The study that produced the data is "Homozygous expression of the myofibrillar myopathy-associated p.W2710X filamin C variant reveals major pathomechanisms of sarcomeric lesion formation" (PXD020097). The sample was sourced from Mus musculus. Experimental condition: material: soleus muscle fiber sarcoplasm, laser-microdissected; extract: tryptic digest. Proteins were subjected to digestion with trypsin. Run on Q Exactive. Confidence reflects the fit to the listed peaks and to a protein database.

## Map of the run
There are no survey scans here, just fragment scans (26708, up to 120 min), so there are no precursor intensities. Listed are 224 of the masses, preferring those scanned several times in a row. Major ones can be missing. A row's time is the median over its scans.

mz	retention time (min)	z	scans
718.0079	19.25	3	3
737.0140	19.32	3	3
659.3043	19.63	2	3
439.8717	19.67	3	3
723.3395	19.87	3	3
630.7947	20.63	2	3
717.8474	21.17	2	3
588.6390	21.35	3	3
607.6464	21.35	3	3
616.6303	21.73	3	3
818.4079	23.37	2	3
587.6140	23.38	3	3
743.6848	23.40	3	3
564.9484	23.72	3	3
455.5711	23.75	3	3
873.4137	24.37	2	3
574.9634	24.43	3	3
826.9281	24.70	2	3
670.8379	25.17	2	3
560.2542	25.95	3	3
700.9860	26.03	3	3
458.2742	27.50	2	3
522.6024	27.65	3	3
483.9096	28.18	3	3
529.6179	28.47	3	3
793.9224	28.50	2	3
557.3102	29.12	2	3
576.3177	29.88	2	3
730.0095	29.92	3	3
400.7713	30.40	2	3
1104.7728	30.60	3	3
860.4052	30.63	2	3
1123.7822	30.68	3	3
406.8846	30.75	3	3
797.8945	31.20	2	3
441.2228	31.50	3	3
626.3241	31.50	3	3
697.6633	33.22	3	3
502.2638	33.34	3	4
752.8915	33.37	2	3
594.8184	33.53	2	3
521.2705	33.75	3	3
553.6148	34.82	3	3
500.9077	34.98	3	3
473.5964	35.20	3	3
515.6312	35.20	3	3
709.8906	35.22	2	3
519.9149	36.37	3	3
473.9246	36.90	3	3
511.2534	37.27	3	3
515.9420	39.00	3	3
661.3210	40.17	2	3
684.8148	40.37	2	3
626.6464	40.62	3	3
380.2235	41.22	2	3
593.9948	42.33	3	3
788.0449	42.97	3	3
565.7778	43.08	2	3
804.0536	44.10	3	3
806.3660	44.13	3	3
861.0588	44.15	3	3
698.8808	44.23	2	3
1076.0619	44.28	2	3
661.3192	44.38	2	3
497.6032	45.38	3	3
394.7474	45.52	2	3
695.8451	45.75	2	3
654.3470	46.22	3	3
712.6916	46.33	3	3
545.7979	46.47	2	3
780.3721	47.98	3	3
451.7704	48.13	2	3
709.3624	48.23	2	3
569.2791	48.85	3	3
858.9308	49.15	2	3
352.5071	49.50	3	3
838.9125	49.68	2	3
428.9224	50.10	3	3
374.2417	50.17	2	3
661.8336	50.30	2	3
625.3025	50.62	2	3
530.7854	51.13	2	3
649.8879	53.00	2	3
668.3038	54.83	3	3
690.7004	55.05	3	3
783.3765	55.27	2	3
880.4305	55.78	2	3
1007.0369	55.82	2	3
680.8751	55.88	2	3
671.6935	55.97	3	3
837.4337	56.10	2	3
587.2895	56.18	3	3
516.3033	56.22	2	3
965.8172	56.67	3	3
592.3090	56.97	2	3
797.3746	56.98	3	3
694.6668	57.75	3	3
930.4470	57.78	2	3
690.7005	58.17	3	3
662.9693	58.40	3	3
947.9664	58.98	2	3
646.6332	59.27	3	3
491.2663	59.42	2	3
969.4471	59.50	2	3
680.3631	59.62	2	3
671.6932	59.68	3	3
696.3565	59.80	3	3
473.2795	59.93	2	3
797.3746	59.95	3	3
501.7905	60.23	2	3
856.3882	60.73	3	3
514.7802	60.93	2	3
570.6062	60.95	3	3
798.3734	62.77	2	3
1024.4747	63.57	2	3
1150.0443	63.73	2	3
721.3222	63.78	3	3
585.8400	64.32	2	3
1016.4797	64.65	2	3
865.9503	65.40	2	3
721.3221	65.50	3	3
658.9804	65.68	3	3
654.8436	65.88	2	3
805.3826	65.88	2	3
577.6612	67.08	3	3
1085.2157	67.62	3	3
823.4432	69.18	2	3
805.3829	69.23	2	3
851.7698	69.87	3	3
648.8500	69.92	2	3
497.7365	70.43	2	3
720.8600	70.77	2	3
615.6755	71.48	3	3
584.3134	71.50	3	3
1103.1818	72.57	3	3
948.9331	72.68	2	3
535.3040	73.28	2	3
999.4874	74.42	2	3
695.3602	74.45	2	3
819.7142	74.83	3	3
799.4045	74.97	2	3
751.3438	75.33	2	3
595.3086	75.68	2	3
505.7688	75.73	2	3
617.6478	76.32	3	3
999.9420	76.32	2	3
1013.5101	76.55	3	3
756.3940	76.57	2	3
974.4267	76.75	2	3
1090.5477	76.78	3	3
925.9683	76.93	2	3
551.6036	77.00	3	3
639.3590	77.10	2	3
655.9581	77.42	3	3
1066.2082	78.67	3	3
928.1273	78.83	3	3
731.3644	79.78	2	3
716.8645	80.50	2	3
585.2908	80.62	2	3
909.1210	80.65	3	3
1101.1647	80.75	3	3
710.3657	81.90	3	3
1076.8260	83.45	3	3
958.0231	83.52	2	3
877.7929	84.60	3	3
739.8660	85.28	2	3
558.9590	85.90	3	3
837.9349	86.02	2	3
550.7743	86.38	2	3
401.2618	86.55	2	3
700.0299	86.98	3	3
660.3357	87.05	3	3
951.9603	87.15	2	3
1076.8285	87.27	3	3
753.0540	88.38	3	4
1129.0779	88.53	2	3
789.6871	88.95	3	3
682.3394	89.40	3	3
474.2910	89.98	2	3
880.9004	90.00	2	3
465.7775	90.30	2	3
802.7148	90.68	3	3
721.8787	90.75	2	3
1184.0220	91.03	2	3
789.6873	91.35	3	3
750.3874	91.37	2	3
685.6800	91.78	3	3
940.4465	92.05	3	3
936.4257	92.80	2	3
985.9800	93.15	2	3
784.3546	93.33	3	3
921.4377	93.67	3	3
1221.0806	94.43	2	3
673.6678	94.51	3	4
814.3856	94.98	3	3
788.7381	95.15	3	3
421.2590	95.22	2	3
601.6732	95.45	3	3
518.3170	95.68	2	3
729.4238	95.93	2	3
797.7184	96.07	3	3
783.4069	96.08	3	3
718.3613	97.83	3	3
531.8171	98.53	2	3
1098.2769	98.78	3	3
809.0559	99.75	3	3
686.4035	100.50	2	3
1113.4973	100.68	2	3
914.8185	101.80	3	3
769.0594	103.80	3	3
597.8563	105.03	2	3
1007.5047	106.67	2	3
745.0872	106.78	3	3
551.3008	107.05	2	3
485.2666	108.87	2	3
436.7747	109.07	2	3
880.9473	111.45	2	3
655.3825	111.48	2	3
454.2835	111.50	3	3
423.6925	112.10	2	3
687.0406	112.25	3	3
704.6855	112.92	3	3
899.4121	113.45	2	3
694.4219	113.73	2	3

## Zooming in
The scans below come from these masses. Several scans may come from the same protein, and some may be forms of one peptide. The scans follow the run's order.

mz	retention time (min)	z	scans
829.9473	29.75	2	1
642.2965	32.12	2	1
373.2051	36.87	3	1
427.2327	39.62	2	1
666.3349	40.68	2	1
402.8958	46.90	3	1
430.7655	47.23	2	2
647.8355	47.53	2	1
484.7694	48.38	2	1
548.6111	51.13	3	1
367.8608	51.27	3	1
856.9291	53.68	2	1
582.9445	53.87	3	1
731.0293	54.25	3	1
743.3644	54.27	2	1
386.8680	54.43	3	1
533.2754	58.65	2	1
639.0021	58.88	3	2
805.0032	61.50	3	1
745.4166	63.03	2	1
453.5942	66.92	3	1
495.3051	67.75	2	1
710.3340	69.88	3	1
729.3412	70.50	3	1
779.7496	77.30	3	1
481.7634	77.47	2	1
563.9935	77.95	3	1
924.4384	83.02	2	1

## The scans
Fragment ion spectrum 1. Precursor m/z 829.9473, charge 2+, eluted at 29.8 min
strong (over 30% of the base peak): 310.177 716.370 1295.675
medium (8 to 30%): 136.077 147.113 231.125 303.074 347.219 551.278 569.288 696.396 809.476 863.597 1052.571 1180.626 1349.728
Labelled peaks: 716.370 [y_12++] | 310.177 [y_2] | 809.476 [y_7] | 1052.571 [y_9] | 696.396 [y_6] | 1349.728 [b_12] | 136.077 [immonium Y] | 569.288 [b_10++] | 1180.626 [y_10] | 347.219 [b_3-H2O] | 147.113 [y_1]
Sequence: VKHNQENISSVLYK (prob. 99%)
From: Nebulin (Neb, A0A571BF58)

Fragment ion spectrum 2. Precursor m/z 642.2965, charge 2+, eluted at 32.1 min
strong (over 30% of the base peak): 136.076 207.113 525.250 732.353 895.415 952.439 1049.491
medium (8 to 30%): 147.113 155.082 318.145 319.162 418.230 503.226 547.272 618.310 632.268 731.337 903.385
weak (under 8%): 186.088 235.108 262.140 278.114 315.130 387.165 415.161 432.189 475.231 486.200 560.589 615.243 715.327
Labelled peaks: 525.250 [y_10++] | 952.439 [y_9] | 136.076 [immonium Y] | 1049.491 [y_10] | 895.415 [y_8] | 732.353 [y_7] | 207.113 [a_2] | 418.230 [y_4] | 155.082 [int(PG)] | 618.310 [y_6] | 319.162 [y_3] | 147.113 [y_1] | 318.145 [int(PGY)] | 547.272 [y_5] | 632.268 [int(PGYNAE)] | 503.226 [int(PGYNA)] | 432.189 [int(PGYN)] | 235.108 [b_2] | 186.088 [int(NA)] | 262.140 [y_2] | 715.327 [y_7-NH3] | 315.130 [int(NAE)] | 278.114 [int(YN)]
Sequence: YAPGYNAEVGDK (prob. 99%)
From: NADH dehydrogenase [ubiquinone] 1 alpha subcomplex subunit 10, mitochondrial (Ndufa10, Q99LC3)

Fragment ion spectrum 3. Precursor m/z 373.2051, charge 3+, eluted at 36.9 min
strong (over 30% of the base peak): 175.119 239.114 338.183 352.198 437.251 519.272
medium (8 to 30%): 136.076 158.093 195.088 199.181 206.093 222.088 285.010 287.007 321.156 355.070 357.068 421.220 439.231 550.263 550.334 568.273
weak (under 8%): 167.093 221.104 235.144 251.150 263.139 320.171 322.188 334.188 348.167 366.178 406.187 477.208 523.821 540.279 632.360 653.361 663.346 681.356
Labelled peaks: 338.183 [y_2] | 437.251 [y_3] | 239.114 [b_2] | 352.198 [b_3] | 175.119 [y_1] | 550.263 [b_5-H2O] | 136.076 [immonium Y] | 321.156 [y_2-NH3] | 568.273 [b_5] | 439.231 [b_4] | 421.220 [b_4-H2O] | 550.334 [y_4] | 158.093 [y_1-NH3] | 540.279 [a_5] | 681.356 [b_6] | 221.104 [b_2-H2O] | 235.144 [int(VY-CO)] | 251.150 [int(HL)] | 320.171 [y_2-H2O] | 663.346 [b_6-H2O] | 334.188 [b_3-H2O] | 653.361 [a_6] | 263.139 [int(VY)]
Sequence: THLSELVYR (prob. 99%)
From: Nebulin (Neb, A0A571BF58)

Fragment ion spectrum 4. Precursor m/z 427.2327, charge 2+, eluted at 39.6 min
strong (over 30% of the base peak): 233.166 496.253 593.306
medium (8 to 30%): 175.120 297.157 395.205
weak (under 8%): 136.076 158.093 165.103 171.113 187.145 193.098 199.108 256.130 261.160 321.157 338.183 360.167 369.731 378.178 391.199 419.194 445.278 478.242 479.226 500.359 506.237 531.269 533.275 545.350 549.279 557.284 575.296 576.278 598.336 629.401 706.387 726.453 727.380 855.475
Labelled peaks: 593.306 [y_5] | 496.253 [y_4] | 233.166 [a_2] | 297.157 [y_5++] | 395.205 [y_3] | 175.120 [y_1] | 576.278 [y_5-NH3] | 171.113 [int(PT-CO)] | 575.296 [y_5-H2O] | 136.076 [immonium Y] | 199.108 [int(PT)] | 261.160 [b_2] | 479.226 [y_4-NH3] | 378.178 [y_3-NH3] | 158.093 [y_1-NH3] | 321.157 [y_2-NH3] | 478.242 [y_4-H2O] | 256.130 [int(PTG)] | 419.194 [int(PTGY)] | 706.387 [y_6] | 338.183 [y_2]
Sequence: FLPTGYR (prob. 99%)
From: Nebulin (Neb, A0A571BF58)

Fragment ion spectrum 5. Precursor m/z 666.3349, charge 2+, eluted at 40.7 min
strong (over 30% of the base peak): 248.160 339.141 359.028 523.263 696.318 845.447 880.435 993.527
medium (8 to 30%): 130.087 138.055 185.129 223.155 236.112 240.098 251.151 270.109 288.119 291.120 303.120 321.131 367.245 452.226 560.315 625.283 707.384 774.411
Labelled peaks: 880.435 [y_8] | 339.141 [b_3] | 248.160 [y_2] | 993.527 [y_9] | 696.318 [y_6] | 523.263 [b_5] | 223.155 [int(HI-CO)] | 625.283 [y_5] | 321.131 [b_3-H2O] | 707.384 [b_7] | 452.226 [b_4] | 251.151 [int(HI)] | 185.129 [int(IA)] | 130.087 [y_1-NH3]
Sequence: NSHIAIAFDDTK (prob. 99%)
From: Laminin subunit alpha-2 (Lama2, Q60675)

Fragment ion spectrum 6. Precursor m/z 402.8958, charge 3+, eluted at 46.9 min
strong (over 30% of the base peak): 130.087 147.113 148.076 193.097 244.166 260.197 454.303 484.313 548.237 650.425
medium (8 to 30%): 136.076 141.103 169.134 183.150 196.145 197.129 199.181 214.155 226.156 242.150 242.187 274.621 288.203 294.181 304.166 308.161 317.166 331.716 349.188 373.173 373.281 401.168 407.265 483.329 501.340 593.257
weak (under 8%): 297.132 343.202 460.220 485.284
Labelled peaks: 193.097 [a_1] | 260.197 [y_2] | 147.113 [y_1] | 484.313 [y_4-NH3] | 130.087 [y_1-NH3] | 593.257 [b_4] | 373.281 [y_3] | 373.173 [int(KED)] | 501.340 [y_4] | 136.076 [immonium Y] | 349.188 [b_2] | 242.187 [y_2-H2O] | 483.329 [y_4-H2O] | 242.150 [int(LQ)] | 214.155 [int(LQ-CO)] | 297.132 [b_4++] | 460.220 [b_3-H2O] | 485.284 [y_8-NH3++]
Sequence: [Carbamidomethyl]-YKEDLQILK (prob. 70%)
From: Nebulin (Neb, A0A571BF58), if the peptide is right

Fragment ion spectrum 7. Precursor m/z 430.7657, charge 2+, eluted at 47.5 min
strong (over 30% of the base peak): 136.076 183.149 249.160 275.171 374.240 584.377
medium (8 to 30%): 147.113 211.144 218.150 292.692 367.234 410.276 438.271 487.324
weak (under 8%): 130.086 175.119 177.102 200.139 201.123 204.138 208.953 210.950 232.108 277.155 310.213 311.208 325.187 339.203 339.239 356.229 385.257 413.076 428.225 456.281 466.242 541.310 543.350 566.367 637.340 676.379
Labelled peaks: 584.377 [y_6] | 136.076 [immonium Y] | 249.160 [a_2] | 374.240 [y_4] | 183.149 [int(IP-CO)] | 275.171 [y_3] | 211.144 [int(IP)] | 292.692 [y_6++] | 487.324 [y_5] | 147.113 [y_1] | 367.234 [int(PIVG)] | 438.271 [int(PIVGA)] | 218.150 [y_2] | 310.213 [int(PIV)] | 130.086 [y_1-NH3] | 277.155 [b_2] | 201.123 [y_2-NH3] | 200.139 [y_2-H2O] | 356.229 [y_4-H2O]
Sequence: YIPIVGAK (prob. 99%)
From: Nebulin (Neb, A0A571BF58)

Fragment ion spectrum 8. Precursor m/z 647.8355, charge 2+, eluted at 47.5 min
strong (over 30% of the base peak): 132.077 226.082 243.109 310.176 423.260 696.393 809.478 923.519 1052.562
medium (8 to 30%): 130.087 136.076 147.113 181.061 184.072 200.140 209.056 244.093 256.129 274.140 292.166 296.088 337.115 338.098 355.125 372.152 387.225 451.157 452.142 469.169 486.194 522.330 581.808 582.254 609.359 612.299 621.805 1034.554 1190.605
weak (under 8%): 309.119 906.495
Labelled peaks: 696.393 [y_6] | 310.176 [y_2] | 243.109 [b_2] | 226.082 [b_2-NH3] | 1052.562 [y_9] | 923.519 [y_8] | 423.260 [y_3] | 809.478 [y_7] | 372.152 [b_3] | 355.125 [b_3-NH3] | 609.359 [y_5] | 147.113 [y_1] | 387.225 [int(ISSV)] | 130.087 [y_1-NH3] | 256.129 [int(SSV-H2O)] | 136.076 [immonium Y] | 292.166 [y_2-H2O] | 581.808 [y_10-H2O++] | 1034.554 [y_9-H2O] | 486.194 [b_4] | 274.140 [int(SSV)] | 522.330 [y_4] | 469.169 [b_4-NH3] | 244.093 [int(EN)] | 582.254 [b_5-NH3] | 906.495 [y_8-NH3]
Sequence: NQENISSVLYK (prob. 50%); or NQENLSSVLYK (prob. 50%)
From: Nebulin (Neb, A0A571BF58)

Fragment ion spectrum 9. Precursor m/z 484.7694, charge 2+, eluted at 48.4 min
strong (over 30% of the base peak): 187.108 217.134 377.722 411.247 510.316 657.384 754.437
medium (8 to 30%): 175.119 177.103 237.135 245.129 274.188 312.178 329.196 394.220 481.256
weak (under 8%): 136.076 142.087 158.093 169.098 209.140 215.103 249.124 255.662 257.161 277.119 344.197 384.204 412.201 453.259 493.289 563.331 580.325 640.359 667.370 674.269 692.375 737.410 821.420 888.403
Labelled peaks: 754.437 [y_6] | 510.316 [y_4] | 657.384 [y_5] | 187.108 [a_2] | 377.722 [y_6++] | 217.134 [int(PF-CO)] | 411.247 [y_3] | 245.129 [int(PF)] | 175.119 [y_1] | 274.188 [y_2] | 237.135 [int(VH)] | 394.220 [y_3-NH3] | 481.256 [int(PFVH)] | 329.196 [y_5++] | 215.103 [b_2] | 737.410 [y_6-NH3] | 344.197 [int(VPF)] | 209.140 [int(VH-CO)] | 580.325 [int(PFVHV)] | 158.093 [y_1-NH3] | 255.662 [y_4++] | 384.204 [int(FVH)] | 640.359 [y_5-NH3] | 493.289 [y_4-NH3] | 257.161 [y_2-NH3]
Sequence: DVPFVHVR (prob. 99%)
From: Nebulin (Neb, A0A571BF58)

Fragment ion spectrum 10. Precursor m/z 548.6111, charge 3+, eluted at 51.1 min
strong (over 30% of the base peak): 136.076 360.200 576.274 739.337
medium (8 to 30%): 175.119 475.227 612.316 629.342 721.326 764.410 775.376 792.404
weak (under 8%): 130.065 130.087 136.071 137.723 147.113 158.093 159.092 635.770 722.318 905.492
Labelled peaks: 739.337 [y_6] | 136.076 [immonium Y] | 360.200 [y_3] | 576.274 [y_5] | 792.404 [b_6] | 721.326 [y_6-H2O] | 175.119 [y_1] | 629.342 [b_5] | 775.376 [b_6-NH3] | 612.316 [b_5-NH3] | 475.227 [y_4] | 764.410 [a_6] | 159.092 [immonium W] | 905.492 [b_7] | 722.318 [y_6-NH3] | 158.093 [y_1-NH3]
Sequence: KLWSNYLYTDNAR (prob. 99%)
From: Nebulin (Neb, A0A571BF58)

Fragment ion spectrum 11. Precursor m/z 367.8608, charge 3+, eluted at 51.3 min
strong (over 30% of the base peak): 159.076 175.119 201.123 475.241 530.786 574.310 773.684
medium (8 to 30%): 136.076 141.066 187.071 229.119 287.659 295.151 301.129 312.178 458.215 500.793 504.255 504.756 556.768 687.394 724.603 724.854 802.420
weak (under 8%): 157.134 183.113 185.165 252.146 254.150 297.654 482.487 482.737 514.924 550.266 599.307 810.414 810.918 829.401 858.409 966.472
Labelled peaks: 574.310 [y_4] | 475.241 [y_3] | 201.123 [int(LD-CO)] | 159.076 [a_2] | 175.119 [y_1] | 802.420 [y_6] | 687.394 [y_5] | 312.178 [y_2] | 229.119 [int(LD)] | 301.129 [int(YH)] | 295.151 [y_2-NH3] | 187.071 [b_2] | 136.076 [immonium Y] | 287.659 [y_4++] | 458.215 [y_3-NH3]
Sequence: DALDIVYHR (prob. 99%)
From: Nebulin (Neb, A0A571BF58)

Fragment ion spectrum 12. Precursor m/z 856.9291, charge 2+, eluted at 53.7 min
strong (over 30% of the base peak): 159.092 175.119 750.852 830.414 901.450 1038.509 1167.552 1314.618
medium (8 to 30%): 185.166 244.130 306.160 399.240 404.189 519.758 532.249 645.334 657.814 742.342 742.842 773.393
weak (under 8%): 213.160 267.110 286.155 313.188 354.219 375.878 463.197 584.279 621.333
Labelled peaks: 1038.509 [y_9] | 901.450 [y_8] | 830.414 [y_7] | 159.092 [immonium W] | 1167.552 [y_10] | 750.852 [y_12++] | 1314.618 [y_11] | 175.119 [y_1] | 519.758 [y_9++] | 773.393 [y_6] | 399.240 [b_3] | 185.166 [a_2] | 645.334 [y_5] | 742.842 [y_12-NH3++ M+1] | 657.814 [y_11++] | 742.342 [y_12-NH3++] | 532.249 [y_4] | 404.189 [y_3] | 463.197 [int(WFE)] | 584.279 [y_10++] | 286.155 [int(VW)] | 213.160 [b_2] | 267.110 [int(EH)]
Sequence: LVWFEHAGQIQNDR (prob. 99%)
From: Nebulin (Neb, A0A571BF58)

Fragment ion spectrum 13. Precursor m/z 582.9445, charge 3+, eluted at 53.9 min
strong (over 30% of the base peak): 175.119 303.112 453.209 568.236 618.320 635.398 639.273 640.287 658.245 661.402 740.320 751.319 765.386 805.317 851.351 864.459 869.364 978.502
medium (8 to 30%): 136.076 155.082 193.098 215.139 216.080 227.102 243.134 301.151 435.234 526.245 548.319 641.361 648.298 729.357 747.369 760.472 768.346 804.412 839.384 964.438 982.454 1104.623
Labelled peaks: 740.320 [y_6] | 453.209 [y_3] | 568.236 [y_4] | 639.273 [y_5] | 869.364 [y_7] | 175.119 [y_1] | 851.351 [y_7-H2O] | 215.139 [int(LE-CO)] | 982.454 [y_8] | 136.076 [immonium Y] | 243.134 [int(LE)] | 648.298 [b_5-H2O] | 747.369 [b_6-H2O] | 964.438 [y_8-H2O] | 301.151 [b_2]
Sequence: [Carbamidomethyl]-DKYTTVLETADYDR (prob. 55%); or DK[Carbamidomethyl]YTTVLETADYDR (prob. 10%); or D[Carbamidomethyl]KYTTVLETADYDR (prob. 5%)
From: Nebulin (Neb, A0A571BF58), if the peptide is right

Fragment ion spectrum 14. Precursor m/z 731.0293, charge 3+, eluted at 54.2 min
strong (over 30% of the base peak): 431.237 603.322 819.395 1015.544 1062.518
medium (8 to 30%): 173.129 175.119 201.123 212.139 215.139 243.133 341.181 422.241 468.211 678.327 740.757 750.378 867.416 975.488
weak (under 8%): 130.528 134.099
Labelled peaks: 819.395 [y_8] | 431.237 [y_4] | 603.322 [y_6] | 1062.518 [y_11] | 173.129 [a_2] | 201.123 [b_2] | 341.181 [b_4-H2O] | 975.488 [y_10] | 175.119 [y_1] | 867.416 [y_17++]
Sequence: SLASVPQQNGFSGVSETAGAQR (prob. 90%)
From: Synaptopodin-2 (Synpo2, Q91YE8)

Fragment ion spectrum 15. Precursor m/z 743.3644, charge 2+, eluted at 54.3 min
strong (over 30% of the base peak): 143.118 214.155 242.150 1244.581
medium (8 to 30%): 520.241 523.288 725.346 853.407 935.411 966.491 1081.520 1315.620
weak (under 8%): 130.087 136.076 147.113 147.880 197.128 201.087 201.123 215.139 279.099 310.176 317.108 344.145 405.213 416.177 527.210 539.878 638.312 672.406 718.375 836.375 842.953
Labelled peaks: 143.118 [a_1] | 214.155 [a_2] | 1244.581 [y_10] | 242.150 [b_2] | 1081.520 [y_9] | 523.288 [y_4] | 725.346 [y_6] | 966.491 [y_8] | 520.241 [b_4] | 1315.620 [y_11] | 853.407 [y_7] | 310.176 [y_2] | 136.076 [immonium Y] | 638.312 [y_5] | 836.375 [y_7-NH3] | 416.177 [int(SDNV)] | 405.213 [b_3] | 317.108 [int(SDN)] | 147.113 [y_1] | 279.099 [int(YD)] | 130.087 [y_1-NH3]
Sequence: [Carbamidomethyl]-IAYDLQSDNVYK (prob. 75%)
From: Nebulin (Neb, A0A571BF58), if the peptide is right

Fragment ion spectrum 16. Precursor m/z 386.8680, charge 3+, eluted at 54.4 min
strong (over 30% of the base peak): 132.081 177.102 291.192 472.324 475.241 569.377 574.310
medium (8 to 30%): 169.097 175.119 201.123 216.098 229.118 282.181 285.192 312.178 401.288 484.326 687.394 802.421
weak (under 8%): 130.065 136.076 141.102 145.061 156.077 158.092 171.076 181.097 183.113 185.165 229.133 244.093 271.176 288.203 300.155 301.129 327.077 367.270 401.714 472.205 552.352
Against scan 11, the neutral mass is about 57.02 Da heavier. Recurring here: scan 11's y_1, y_2, y_3, y_4, y_5 and y_6. Shifted by that mass: that scan's b_2 to 244.093.
Labelled peaks: 475.241 [y_3] | 574.310 [y_4] | 175.119 [y_1] | 216.098 [a_2] | 802.421 [y_6] | 312.178 [y_2] | 687.394 [y_5] | 244.093 [b_2] | 145.061 [a_1] | 472.205 [b_4] | 136.076 [immonium Y] | 401.714 [y_6++] | 300.155 [int(ALD)] | 158.092 [y_1-NH3]
Sequence: [Carbamidomethyl]-DALDIVYHR (prob. 60%); or D[Carbamidomethyl]ALDIVYHR (prob. 10%)
From: Nebulin (Neb, A0A571BF58), if the peptide is right

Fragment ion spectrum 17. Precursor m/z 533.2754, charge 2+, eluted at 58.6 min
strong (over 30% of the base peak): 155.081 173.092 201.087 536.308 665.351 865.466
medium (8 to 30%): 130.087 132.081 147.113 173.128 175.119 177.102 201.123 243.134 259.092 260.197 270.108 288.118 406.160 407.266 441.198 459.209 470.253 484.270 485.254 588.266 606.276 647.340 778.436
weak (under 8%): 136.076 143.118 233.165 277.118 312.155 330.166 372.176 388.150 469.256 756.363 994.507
Labelled peaks: 173.092 [a_2] | 865.466 [y_7] | 665.351 [y_5] | 201.087 [b_2] | 536.308 [y_4] | 173.128 [int(SL-CO)] | 407.266 [y_3] | 778.436 [y_6] | 259.092 [int(EE)] | 406.160 [int(EEF)] | 260.197 [y_2] | 201.123 [int(SL)] | 147.113 [y_1] | 130.087 [y_1-NH3] | 647.340 [y_5-H2O] | 459.209 [int(ESLE)] | 270.108 [b_3-H2O] | 288.118 [b_3] | 243.134 [int(LE)] | 330.166 [int(ESL)] | 388.150 [int(EEF-H2O)] | 312.155 [int(ESL-H2O)] | 372.176 [int(LEE)] | 994.507 [y_8] | 277.118 [int(EF)]
Sequence: AESLEEFIK (prob. 99%)
From: Laminin subunit alpha-2 (Lama2, Q60675)

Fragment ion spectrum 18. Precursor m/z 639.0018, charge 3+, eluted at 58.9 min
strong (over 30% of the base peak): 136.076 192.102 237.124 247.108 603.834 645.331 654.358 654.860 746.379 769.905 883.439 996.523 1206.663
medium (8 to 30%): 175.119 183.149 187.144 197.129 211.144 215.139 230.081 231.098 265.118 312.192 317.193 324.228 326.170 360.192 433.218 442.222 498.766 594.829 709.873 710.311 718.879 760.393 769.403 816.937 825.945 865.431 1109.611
Labelled peaks: 883.439 [y_8] | 746.379 [y_7] | 1206.663 [y_11] | 603.834 [y_11++] | 237.124 [a_2] | 136.076 [immonium Y] | 645.331 [y_6] | 996.523 [y_9] | 247.108 [b_2-H2O] | 769.905 [y_14++ M+1] | 654.860 [y_12++ M+1] | 654.358 [y_12++] | 265.118 [b_2] | 769.403 [y_14++] | 187.144 [int(TL-CO)] | 442.222 [y_8++] | 215.139 [int(TL)] | 231.098 [int(TE)] | 175.119 [y_1] | 594.829 [y_11-H2O++] | 825.945 [y_15++] | 1109.611 [y_10] | 709.873 [y_13-H2O++] | 498.766 [y_9++] | 211.144 [int(PL)] | 760.393 [y_14-H2O++] | 312.192 [int(TPL)] | 197.129 [int(TL-H2O)] | 317.193 [y_3] | 433.218 [y_8-H2O++] | 865.431 [y_8-H2O] | 718.879 [y_13++] | 816.937 [y_15-H2O++] | 183.149 [int(PL-CO)] | 324.228 [int(PLL)] | 360.192 [b_3-H2O]
Sequence: YTLTETPLLHTAQEAAR (prob. 99%)
From: Nebulin (Neb, A0A571BF58)

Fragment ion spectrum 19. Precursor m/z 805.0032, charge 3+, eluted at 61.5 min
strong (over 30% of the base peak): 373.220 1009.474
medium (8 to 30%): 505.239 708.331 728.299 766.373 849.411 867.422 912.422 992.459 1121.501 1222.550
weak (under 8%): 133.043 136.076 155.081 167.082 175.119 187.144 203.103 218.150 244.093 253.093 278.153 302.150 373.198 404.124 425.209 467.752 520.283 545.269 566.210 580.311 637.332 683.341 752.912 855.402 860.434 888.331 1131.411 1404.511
Labelled peaks: 1009.474 [y_9] | 373.220 [y_3] | 728.299 [b_7] | 912.422 [y_8] | 505.239 [y_9++] | 708.331 [y_6] | 545.269 [y_5] | 566.210 [b_10++] | 175.119 [y_1] | 1131.411 [b_10] | 855.402 [y_7] | 404.124 [int(C[Carbamidomethyl]NE)] | 136.076 [immonium Y] | 888.331 [b_8] | 133.043 [immonium C(cam)] | 253.093 [b_2] | 155.081 [int(GP)] | 302.150 [int(PGF)] | 244.093 [int(NE)]
Sequence: DHTGGPYC[Carbamidomethyl]NEC[Carbamidomethyl]LPGFYGDPTR (prob. 99%)
From: Laminin subunit alpha-2 (Lama2, Q60675)

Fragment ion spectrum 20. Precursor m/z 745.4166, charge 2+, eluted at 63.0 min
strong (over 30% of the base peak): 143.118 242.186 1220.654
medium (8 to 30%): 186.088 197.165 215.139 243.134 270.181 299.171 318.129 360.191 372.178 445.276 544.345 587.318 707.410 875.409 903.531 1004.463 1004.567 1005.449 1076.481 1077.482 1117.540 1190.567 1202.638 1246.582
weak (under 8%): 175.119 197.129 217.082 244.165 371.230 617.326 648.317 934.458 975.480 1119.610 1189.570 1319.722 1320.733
Labelled peaks: 242.186 [a_2] | 143.118 [a_1] | 1220.654 [y_11] | 903.531 [y_8] | 270.181 [b_2] | 299.171 [int(VQA)] | 1202.638 [y_11-H2O] | 360.191 [int(PVY)] | 544.345 [y_5] | 445.276 [y_4] | 707.410 [y_6] | 318.129 [int(TDT)] | 587.318 [int(PVYVQ)] | 1119.610 [y_10] | 371.230 [b_3] | 197.129 [int(PV)] | 217.082 [int(TD)] | 1320.733 [y_12 M+1] | 1319.722 [y_12]
Sequence: [Carbamidomethyl]-LVTDTPVYVQAVK (prob. 75%)
From: Nebulin (Neb, A0A571BF58), if the peptide is right

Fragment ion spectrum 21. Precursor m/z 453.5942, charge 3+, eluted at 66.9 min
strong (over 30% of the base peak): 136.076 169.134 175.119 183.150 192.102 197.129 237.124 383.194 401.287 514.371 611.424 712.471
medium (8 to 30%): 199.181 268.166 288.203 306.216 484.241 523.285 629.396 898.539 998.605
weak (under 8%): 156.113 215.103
Labelled peaks: 611.424 [y_5] | 401.287 [y_3] | 514.371 [y_4] | 383.194 [int(PVAD)] | 169.134 [int(PV-CO)] | 237.124 [a_2] | 136.076 [immonium Y] | 712.471 [y_6] | 175.119 [y_1] | 197.129 [int(PV)] | 484.241 [int(PVADT)] | 306.216 [y_5++] | 268.166 [int(PVA)] | 898.539 [y_8] | 288.203 [y_2]
Sequence: YTPVADTPILIR (prob. 99%)
From: Nebulin (Neb, A0A571BF58)

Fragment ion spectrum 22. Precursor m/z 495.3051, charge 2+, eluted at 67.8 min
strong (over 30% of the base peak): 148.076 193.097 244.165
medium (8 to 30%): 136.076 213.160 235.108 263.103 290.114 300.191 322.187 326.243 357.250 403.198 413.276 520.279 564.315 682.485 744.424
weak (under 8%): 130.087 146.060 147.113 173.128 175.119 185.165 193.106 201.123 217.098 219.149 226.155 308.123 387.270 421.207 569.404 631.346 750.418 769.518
Labelled peaks: 193.097 [a_1] | 244.165 [y_2] | 290.114 [b_2-H2O] | 413.276 [int(SLVI)] | 213.160 [int(LV)] | 136.076 [immonium Y] | 300.191 [int(SLV)] | 326.243 [int(LVI)] | 403.198 [b_3-H2O] | 520.279 [b_4] | 682.485 [y_6] | 357.250 [y_3] | 226.155 [y_2-H2O] | 769.518 [y_7] | 569.404 [y_5] | 185.165 [int(LV-CO)] | 421.207 [b_3] | 147.113 [y_1] | 201.123 [int(SL)] | 308.123 [b_2] | 173.128 [int(SL-CO)] | 130.087 [y_1-NH3]
Sequence: [Carbamidomethyl]-YSLVIIPK (prob. 90%)
From: Mitochondrial pyruvate carrier 2 (Mpc2, Q9D023)

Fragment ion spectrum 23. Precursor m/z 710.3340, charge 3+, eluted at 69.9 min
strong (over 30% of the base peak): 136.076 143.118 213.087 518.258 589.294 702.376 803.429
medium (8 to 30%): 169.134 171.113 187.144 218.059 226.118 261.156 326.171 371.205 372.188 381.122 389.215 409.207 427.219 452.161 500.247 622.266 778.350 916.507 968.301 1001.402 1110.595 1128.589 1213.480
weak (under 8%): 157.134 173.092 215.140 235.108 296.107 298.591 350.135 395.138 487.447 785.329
Labelled peaks: 589.294 [y_5] | 803.429 [y_7] | 213.087 [int(PD)] | 702.376 [y_6] | 136.076 [immonium Y] | 518.258 [y_4] | 143.118 [a_2] | 261.156 [y_2] | 389.215 [y_3] | 500.247 [y_4-H2O] | 1128.589 [y_10] | 372.188 [y_3-NH3] | 1001.402 [b_9] | 622.266 [b_6] | 187.144 [int(LT-CO)] | 326.171 [int(PDL)] | 427.219 [int(TPDL)] | 371.205 [y_3-H2O] | 916.507 [y_8] | 452.161 [int(GC[Carbamidomethyl]YA)] | 381.122 [int(GC[Carbamidomethyl]Y)] | 1213.480 [b_11] | 171.113 [b_2] | 218.059 [int(GC[Carbamidomethyl])] | 785.329 [b_7] | 215.140 [int(LT)] | 350.135 [int(AYD)] | 235.108 [int(YA)] | 395.138 [int(C[Carbamidomethyl]YA)]
Sequence: GIGC[Carbamidomethyl]YAYDTPDLTLAEQNK (prob. 99%)
From: Nebulin (Neb, A0A571BF58)

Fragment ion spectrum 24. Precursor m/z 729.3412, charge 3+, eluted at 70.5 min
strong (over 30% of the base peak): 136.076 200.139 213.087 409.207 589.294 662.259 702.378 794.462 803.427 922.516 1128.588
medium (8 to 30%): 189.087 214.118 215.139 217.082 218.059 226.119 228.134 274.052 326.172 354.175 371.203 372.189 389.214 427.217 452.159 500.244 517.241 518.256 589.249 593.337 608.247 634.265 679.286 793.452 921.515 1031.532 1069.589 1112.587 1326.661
Compared with scan 23, the neutral mass is about 57.02 Da heavier. Recurring here: that scan's y_3, y_4, y_5, y_6, y_7 and y_10. Moved by the same mass: scan 23's b_2 to 228.134, b_6 to 679.286.
Labelled peaks: 200.139 [a_2] | 589.294 [y_5] | 702.378 [y_6] | 803.427 [y_7] | 213.087 [int(PD)] | 136.076 [immonium Y] | 1128.588 [y_10] | 679.286 [b_6] | 228.134 [b_2] | 389.214 [y_3] | 217.082 [int(DT)] | 372.189 [y_3-NH3] | 518.256 [y_4] | 371.203 [y_3-H2O] | 1031.532 [y_9] | 500.244 [y_4-H2O] | 326.172 [int(PDL)] | 215.139 [int(LT)] | 218.059 [int(GC[Carbamidomethyl])] | 1326.661 [y_12-H2O] | 427.217 [int(TPDL)] | 608.247 [b_5] | 189.087 [int(DT-CO)] | 452.159 [int(GC[Carbamidomethyl]YA)]
Sequence: [Carbamidomethyl]-GIGC[Carbamidomethyl]YAYDTPDLTLAEQNK (prob. 65%)
From: Nebulin (Neb, A0A571BF58), if the peptide is right

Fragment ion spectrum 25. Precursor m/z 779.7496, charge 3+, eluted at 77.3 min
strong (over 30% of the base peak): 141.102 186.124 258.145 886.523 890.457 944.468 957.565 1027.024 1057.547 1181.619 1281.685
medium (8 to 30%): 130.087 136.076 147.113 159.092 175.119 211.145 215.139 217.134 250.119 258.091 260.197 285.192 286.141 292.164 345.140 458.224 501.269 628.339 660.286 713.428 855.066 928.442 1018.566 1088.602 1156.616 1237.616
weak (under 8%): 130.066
Labelled peaks: 186.124 [b_1] | 1181.619 [y_9] | 944.468 [b_8] | 890.457 [y_7] | 1027.024 [y_17++] | 1057.547 [b_9] | 1018.566 [y_8] | 159.092 [immonium W] | 260.197 [y_2] | 147.113 [y_1] | 501.269 [b_4] | 345.140 [int(TDQ)] | 1156.616 [b_10] | 136.076 [immonium Y] | 458.224 [int(TDQI)] | 285.192 [b_2] | 292.164 [int(YK)] | 215.139 [int(LT)] | 130.087 [y_1-NH3]
Sequence: [Carbamidomethyl]-KVTDQISDIVYKDDLTWLK (prob. 45%); or K[Carbamidomethyl]VTDQISDIVYKDDLTWLK (prob. 45%)
From: Nebulin (Neb, A0A571BF58)

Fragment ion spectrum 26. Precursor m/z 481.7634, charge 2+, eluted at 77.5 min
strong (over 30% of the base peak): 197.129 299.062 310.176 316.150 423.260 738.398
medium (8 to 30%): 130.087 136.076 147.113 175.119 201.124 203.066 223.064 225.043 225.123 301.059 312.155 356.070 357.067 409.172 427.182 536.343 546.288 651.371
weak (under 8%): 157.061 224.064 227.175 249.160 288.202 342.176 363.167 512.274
Labelled peaks: 197.129 [a_2] | 310.176 [y_2] | 738.398 [y_6] | 423.260 [y_3] | 316.150 [int(ISD)] | 427.182 [b_4] | 130.087 [y_1-NH3] | 536.343 [y_4] | 147.113 [y_1] | 225.123 [b_2] | 409.172 [b_4-H2O] | 203.066 [int(SD)] | 651.371 [y_5] | 136.076 [immonium Y] | 312.155 [b_3] | 201.124 [int(IS)] | 227.175 [int(IL)]
Sequence: [Gln->pyro-Glu]-QISDILYK (prob. 99%)
From: Nebulin (Neb, A0A571BF58)

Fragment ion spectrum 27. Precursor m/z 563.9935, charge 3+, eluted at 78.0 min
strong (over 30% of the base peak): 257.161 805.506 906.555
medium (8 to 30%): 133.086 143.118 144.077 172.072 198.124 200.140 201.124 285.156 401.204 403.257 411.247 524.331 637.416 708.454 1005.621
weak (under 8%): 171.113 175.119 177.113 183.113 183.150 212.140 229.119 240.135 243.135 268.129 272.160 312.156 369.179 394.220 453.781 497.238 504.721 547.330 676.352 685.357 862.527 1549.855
Labelled peaks: 805.506 [y_7] | 257.161 [a_2] | 906.555 [y_8] | 1005.621 [y_9] | 708.454 [y_6] | 285.156 [b_2] | 411.247 [y_3] | 403.257 [y_7++] | 172.072 [b_1] | 524.331 [y_4] | 401.204 [int(TGLE)] | 637.416 [y_5] | 144.077 [a_1] | 143.118 [int(GL-CO)] | 201.124 [int(VT)] | 268.129 [b_2-NH3] | 175.119 [y_1] | 369.179 [b_3-NH3] | 171.113 [int(GL)] | 453.781 [y_8++] | 685.357 [b_6] | 183.113 [int(VT-H2O)] | 229.119 [int(EV)] | 243.135 [int(LE)] | 272.160 [int(LTG)] | 394.220 [y_3-NH3]
Sequence: [Carbamidomethyl]-NLTGLEVTPALLHVR (prob. 85%)
From: Nebulin (Neb, A0A571BF58)

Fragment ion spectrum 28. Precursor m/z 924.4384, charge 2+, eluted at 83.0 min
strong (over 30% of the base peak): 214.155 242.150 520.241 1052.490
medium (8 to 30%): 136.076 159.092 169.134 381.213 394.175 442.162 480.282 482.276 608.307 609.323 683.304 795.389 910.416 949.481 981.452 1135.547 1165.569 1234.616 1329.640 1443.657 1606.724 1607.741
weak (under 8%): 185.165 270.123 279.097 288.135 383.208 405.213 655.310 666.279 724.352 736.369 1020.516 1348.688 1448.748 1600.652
Labelled peaks: 214.155 [a_2] | 242.150 [b_2] | 1052.490 [y_10] | 520.241 [b_4] | 1165.569 [y_11] | 381.213 [y_3] | 981.452 [y_9] | 1606.724 [y_14] | 910.416 [y_8] | 795.389 [y_7] | 136.076 [immonium Y] | 480.282 [y_4] | 1443.657 [y_13] | 442.162 [int(YDY)] | 609.323 [y_5] | 683.304 [b_5] | 655.310 [a_5] | 405.213 [b_3] | 279.097 [int(YD)] | 724.352 [y_6]
Sequence: [Carbamidomethyl]-AIYDYIAADADEVSFK (prob. 70%)
From: Nebulin (Neb, A0A571BF58), if the peptide is right

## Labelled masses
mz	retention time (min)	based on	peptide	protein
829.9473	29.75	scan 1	VKHNQENISSVLYK	Neb
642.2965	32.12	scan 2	YAPGYNAEVGDK	Ndufa10
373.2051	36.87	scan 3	THLSELVYR	Neb
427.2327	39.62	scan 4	FLPTGYR	Neb
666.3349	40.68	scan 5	NSHIAIAFDDTK	Lama2
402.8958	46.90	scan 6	[Carbamidomethyl]-YKEDLQILK (uncertain)	Neb, if the peptide is right
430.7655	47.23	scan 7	YIPIVGAK	Neb
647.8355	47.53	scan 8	NQENISSVLYK (I or L uncertain)	Neb
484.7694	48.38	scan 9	DVPFVHVR	Neb
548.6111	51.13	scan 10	KLWSNYLYTDNAR	Neb
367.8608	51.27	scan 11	DALDIVYHR	Neb
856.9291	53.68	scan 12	LVWFEHAGQIQNDR	Neb
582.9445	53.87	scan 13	[Carbamidomethyl]-DKYTTVLETADYDR (uncertain)	Neb, if the peptide is right
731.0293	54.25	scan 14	SLASVPQQNGFSGVSETAGAQR	Synpo2
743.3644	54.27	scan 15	[Carbamidomethyl]-IAYDLQSDNVYK (uncertain)	Neb, if the peptide is right
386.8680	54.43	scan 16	[Carbamidomethyl]-DALDIVYHR (uncertain)	Neb, if the peptide is right
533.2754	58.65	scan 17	AESLEEFIK	Lama2
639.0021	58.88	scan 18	YTLTETPLLHTAQEAAR	Neb
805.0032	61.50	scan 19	DHTGGPYC[Carbamidomethyl]NEC[Carbamidomethyl]LPGFYGDPTR	Lama2
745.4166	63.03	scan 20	[Carbamidomethyl]-LVTDTPVYVQAVK (uncertain)	Neb, if the peptide is right
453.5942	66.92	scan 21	YTPVADTPILIR	Neb
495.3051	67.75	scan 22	[Carbamidomethyl]-YSLVIIPK	Mpc2
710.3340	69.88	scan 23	GIGC[Carbamidomethyl]YAYDTPDLTLAEQNK	Neb
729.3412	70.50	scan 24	[Carbamidomethyl]-GIGC[Carbamidomethyl]YAYDTPDLTLAEQNK (uncertain)	Neb, if the peptide is right
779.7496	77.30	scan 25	[Carbamidomethyl]-KVTDQISDIVYKDDLTWLK (site uncertain)	Neb
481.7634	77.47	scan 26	[Gln->pyro-Glu]-QISDILYK	Neb
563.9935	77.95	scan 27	[Carbamidomethyl]-NLTGLEVTPALLHVR	Neb
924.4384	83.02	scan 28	[Carbamidomethyl]-AIYDYIAADADEVSFK (uncertain)	Neb, if the peptide is right

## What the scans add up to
- Scans 1, 3, 4, 7, 8, 9, 10, 11, 12, 18, 21, 23, 25, 26 and 27: 15 peptides of Nebulin (Neb, A0A571BF58). These scans cover residues 4915-4931, 4997-5010, 5201-5208, 5558-5576, 5680-5686, 5727-5734, 5843-5855, 5878-5886, 5966-5977, 6006-6014, 6069-6087, 6229-6236, 6708-6722, 7121-7131 and 7149-7162 of its 7523 residues. Scans 6, 13, 15, 16, 20, 24 and 28 may belong here too.
- Scans 5, 17 and 19: 3 peptides of Laminin subunit alpha-2 (Lama2, Q60675). These scans cover residues 774-794, 1671-1679 and 2767-2778 of its 3118 residues.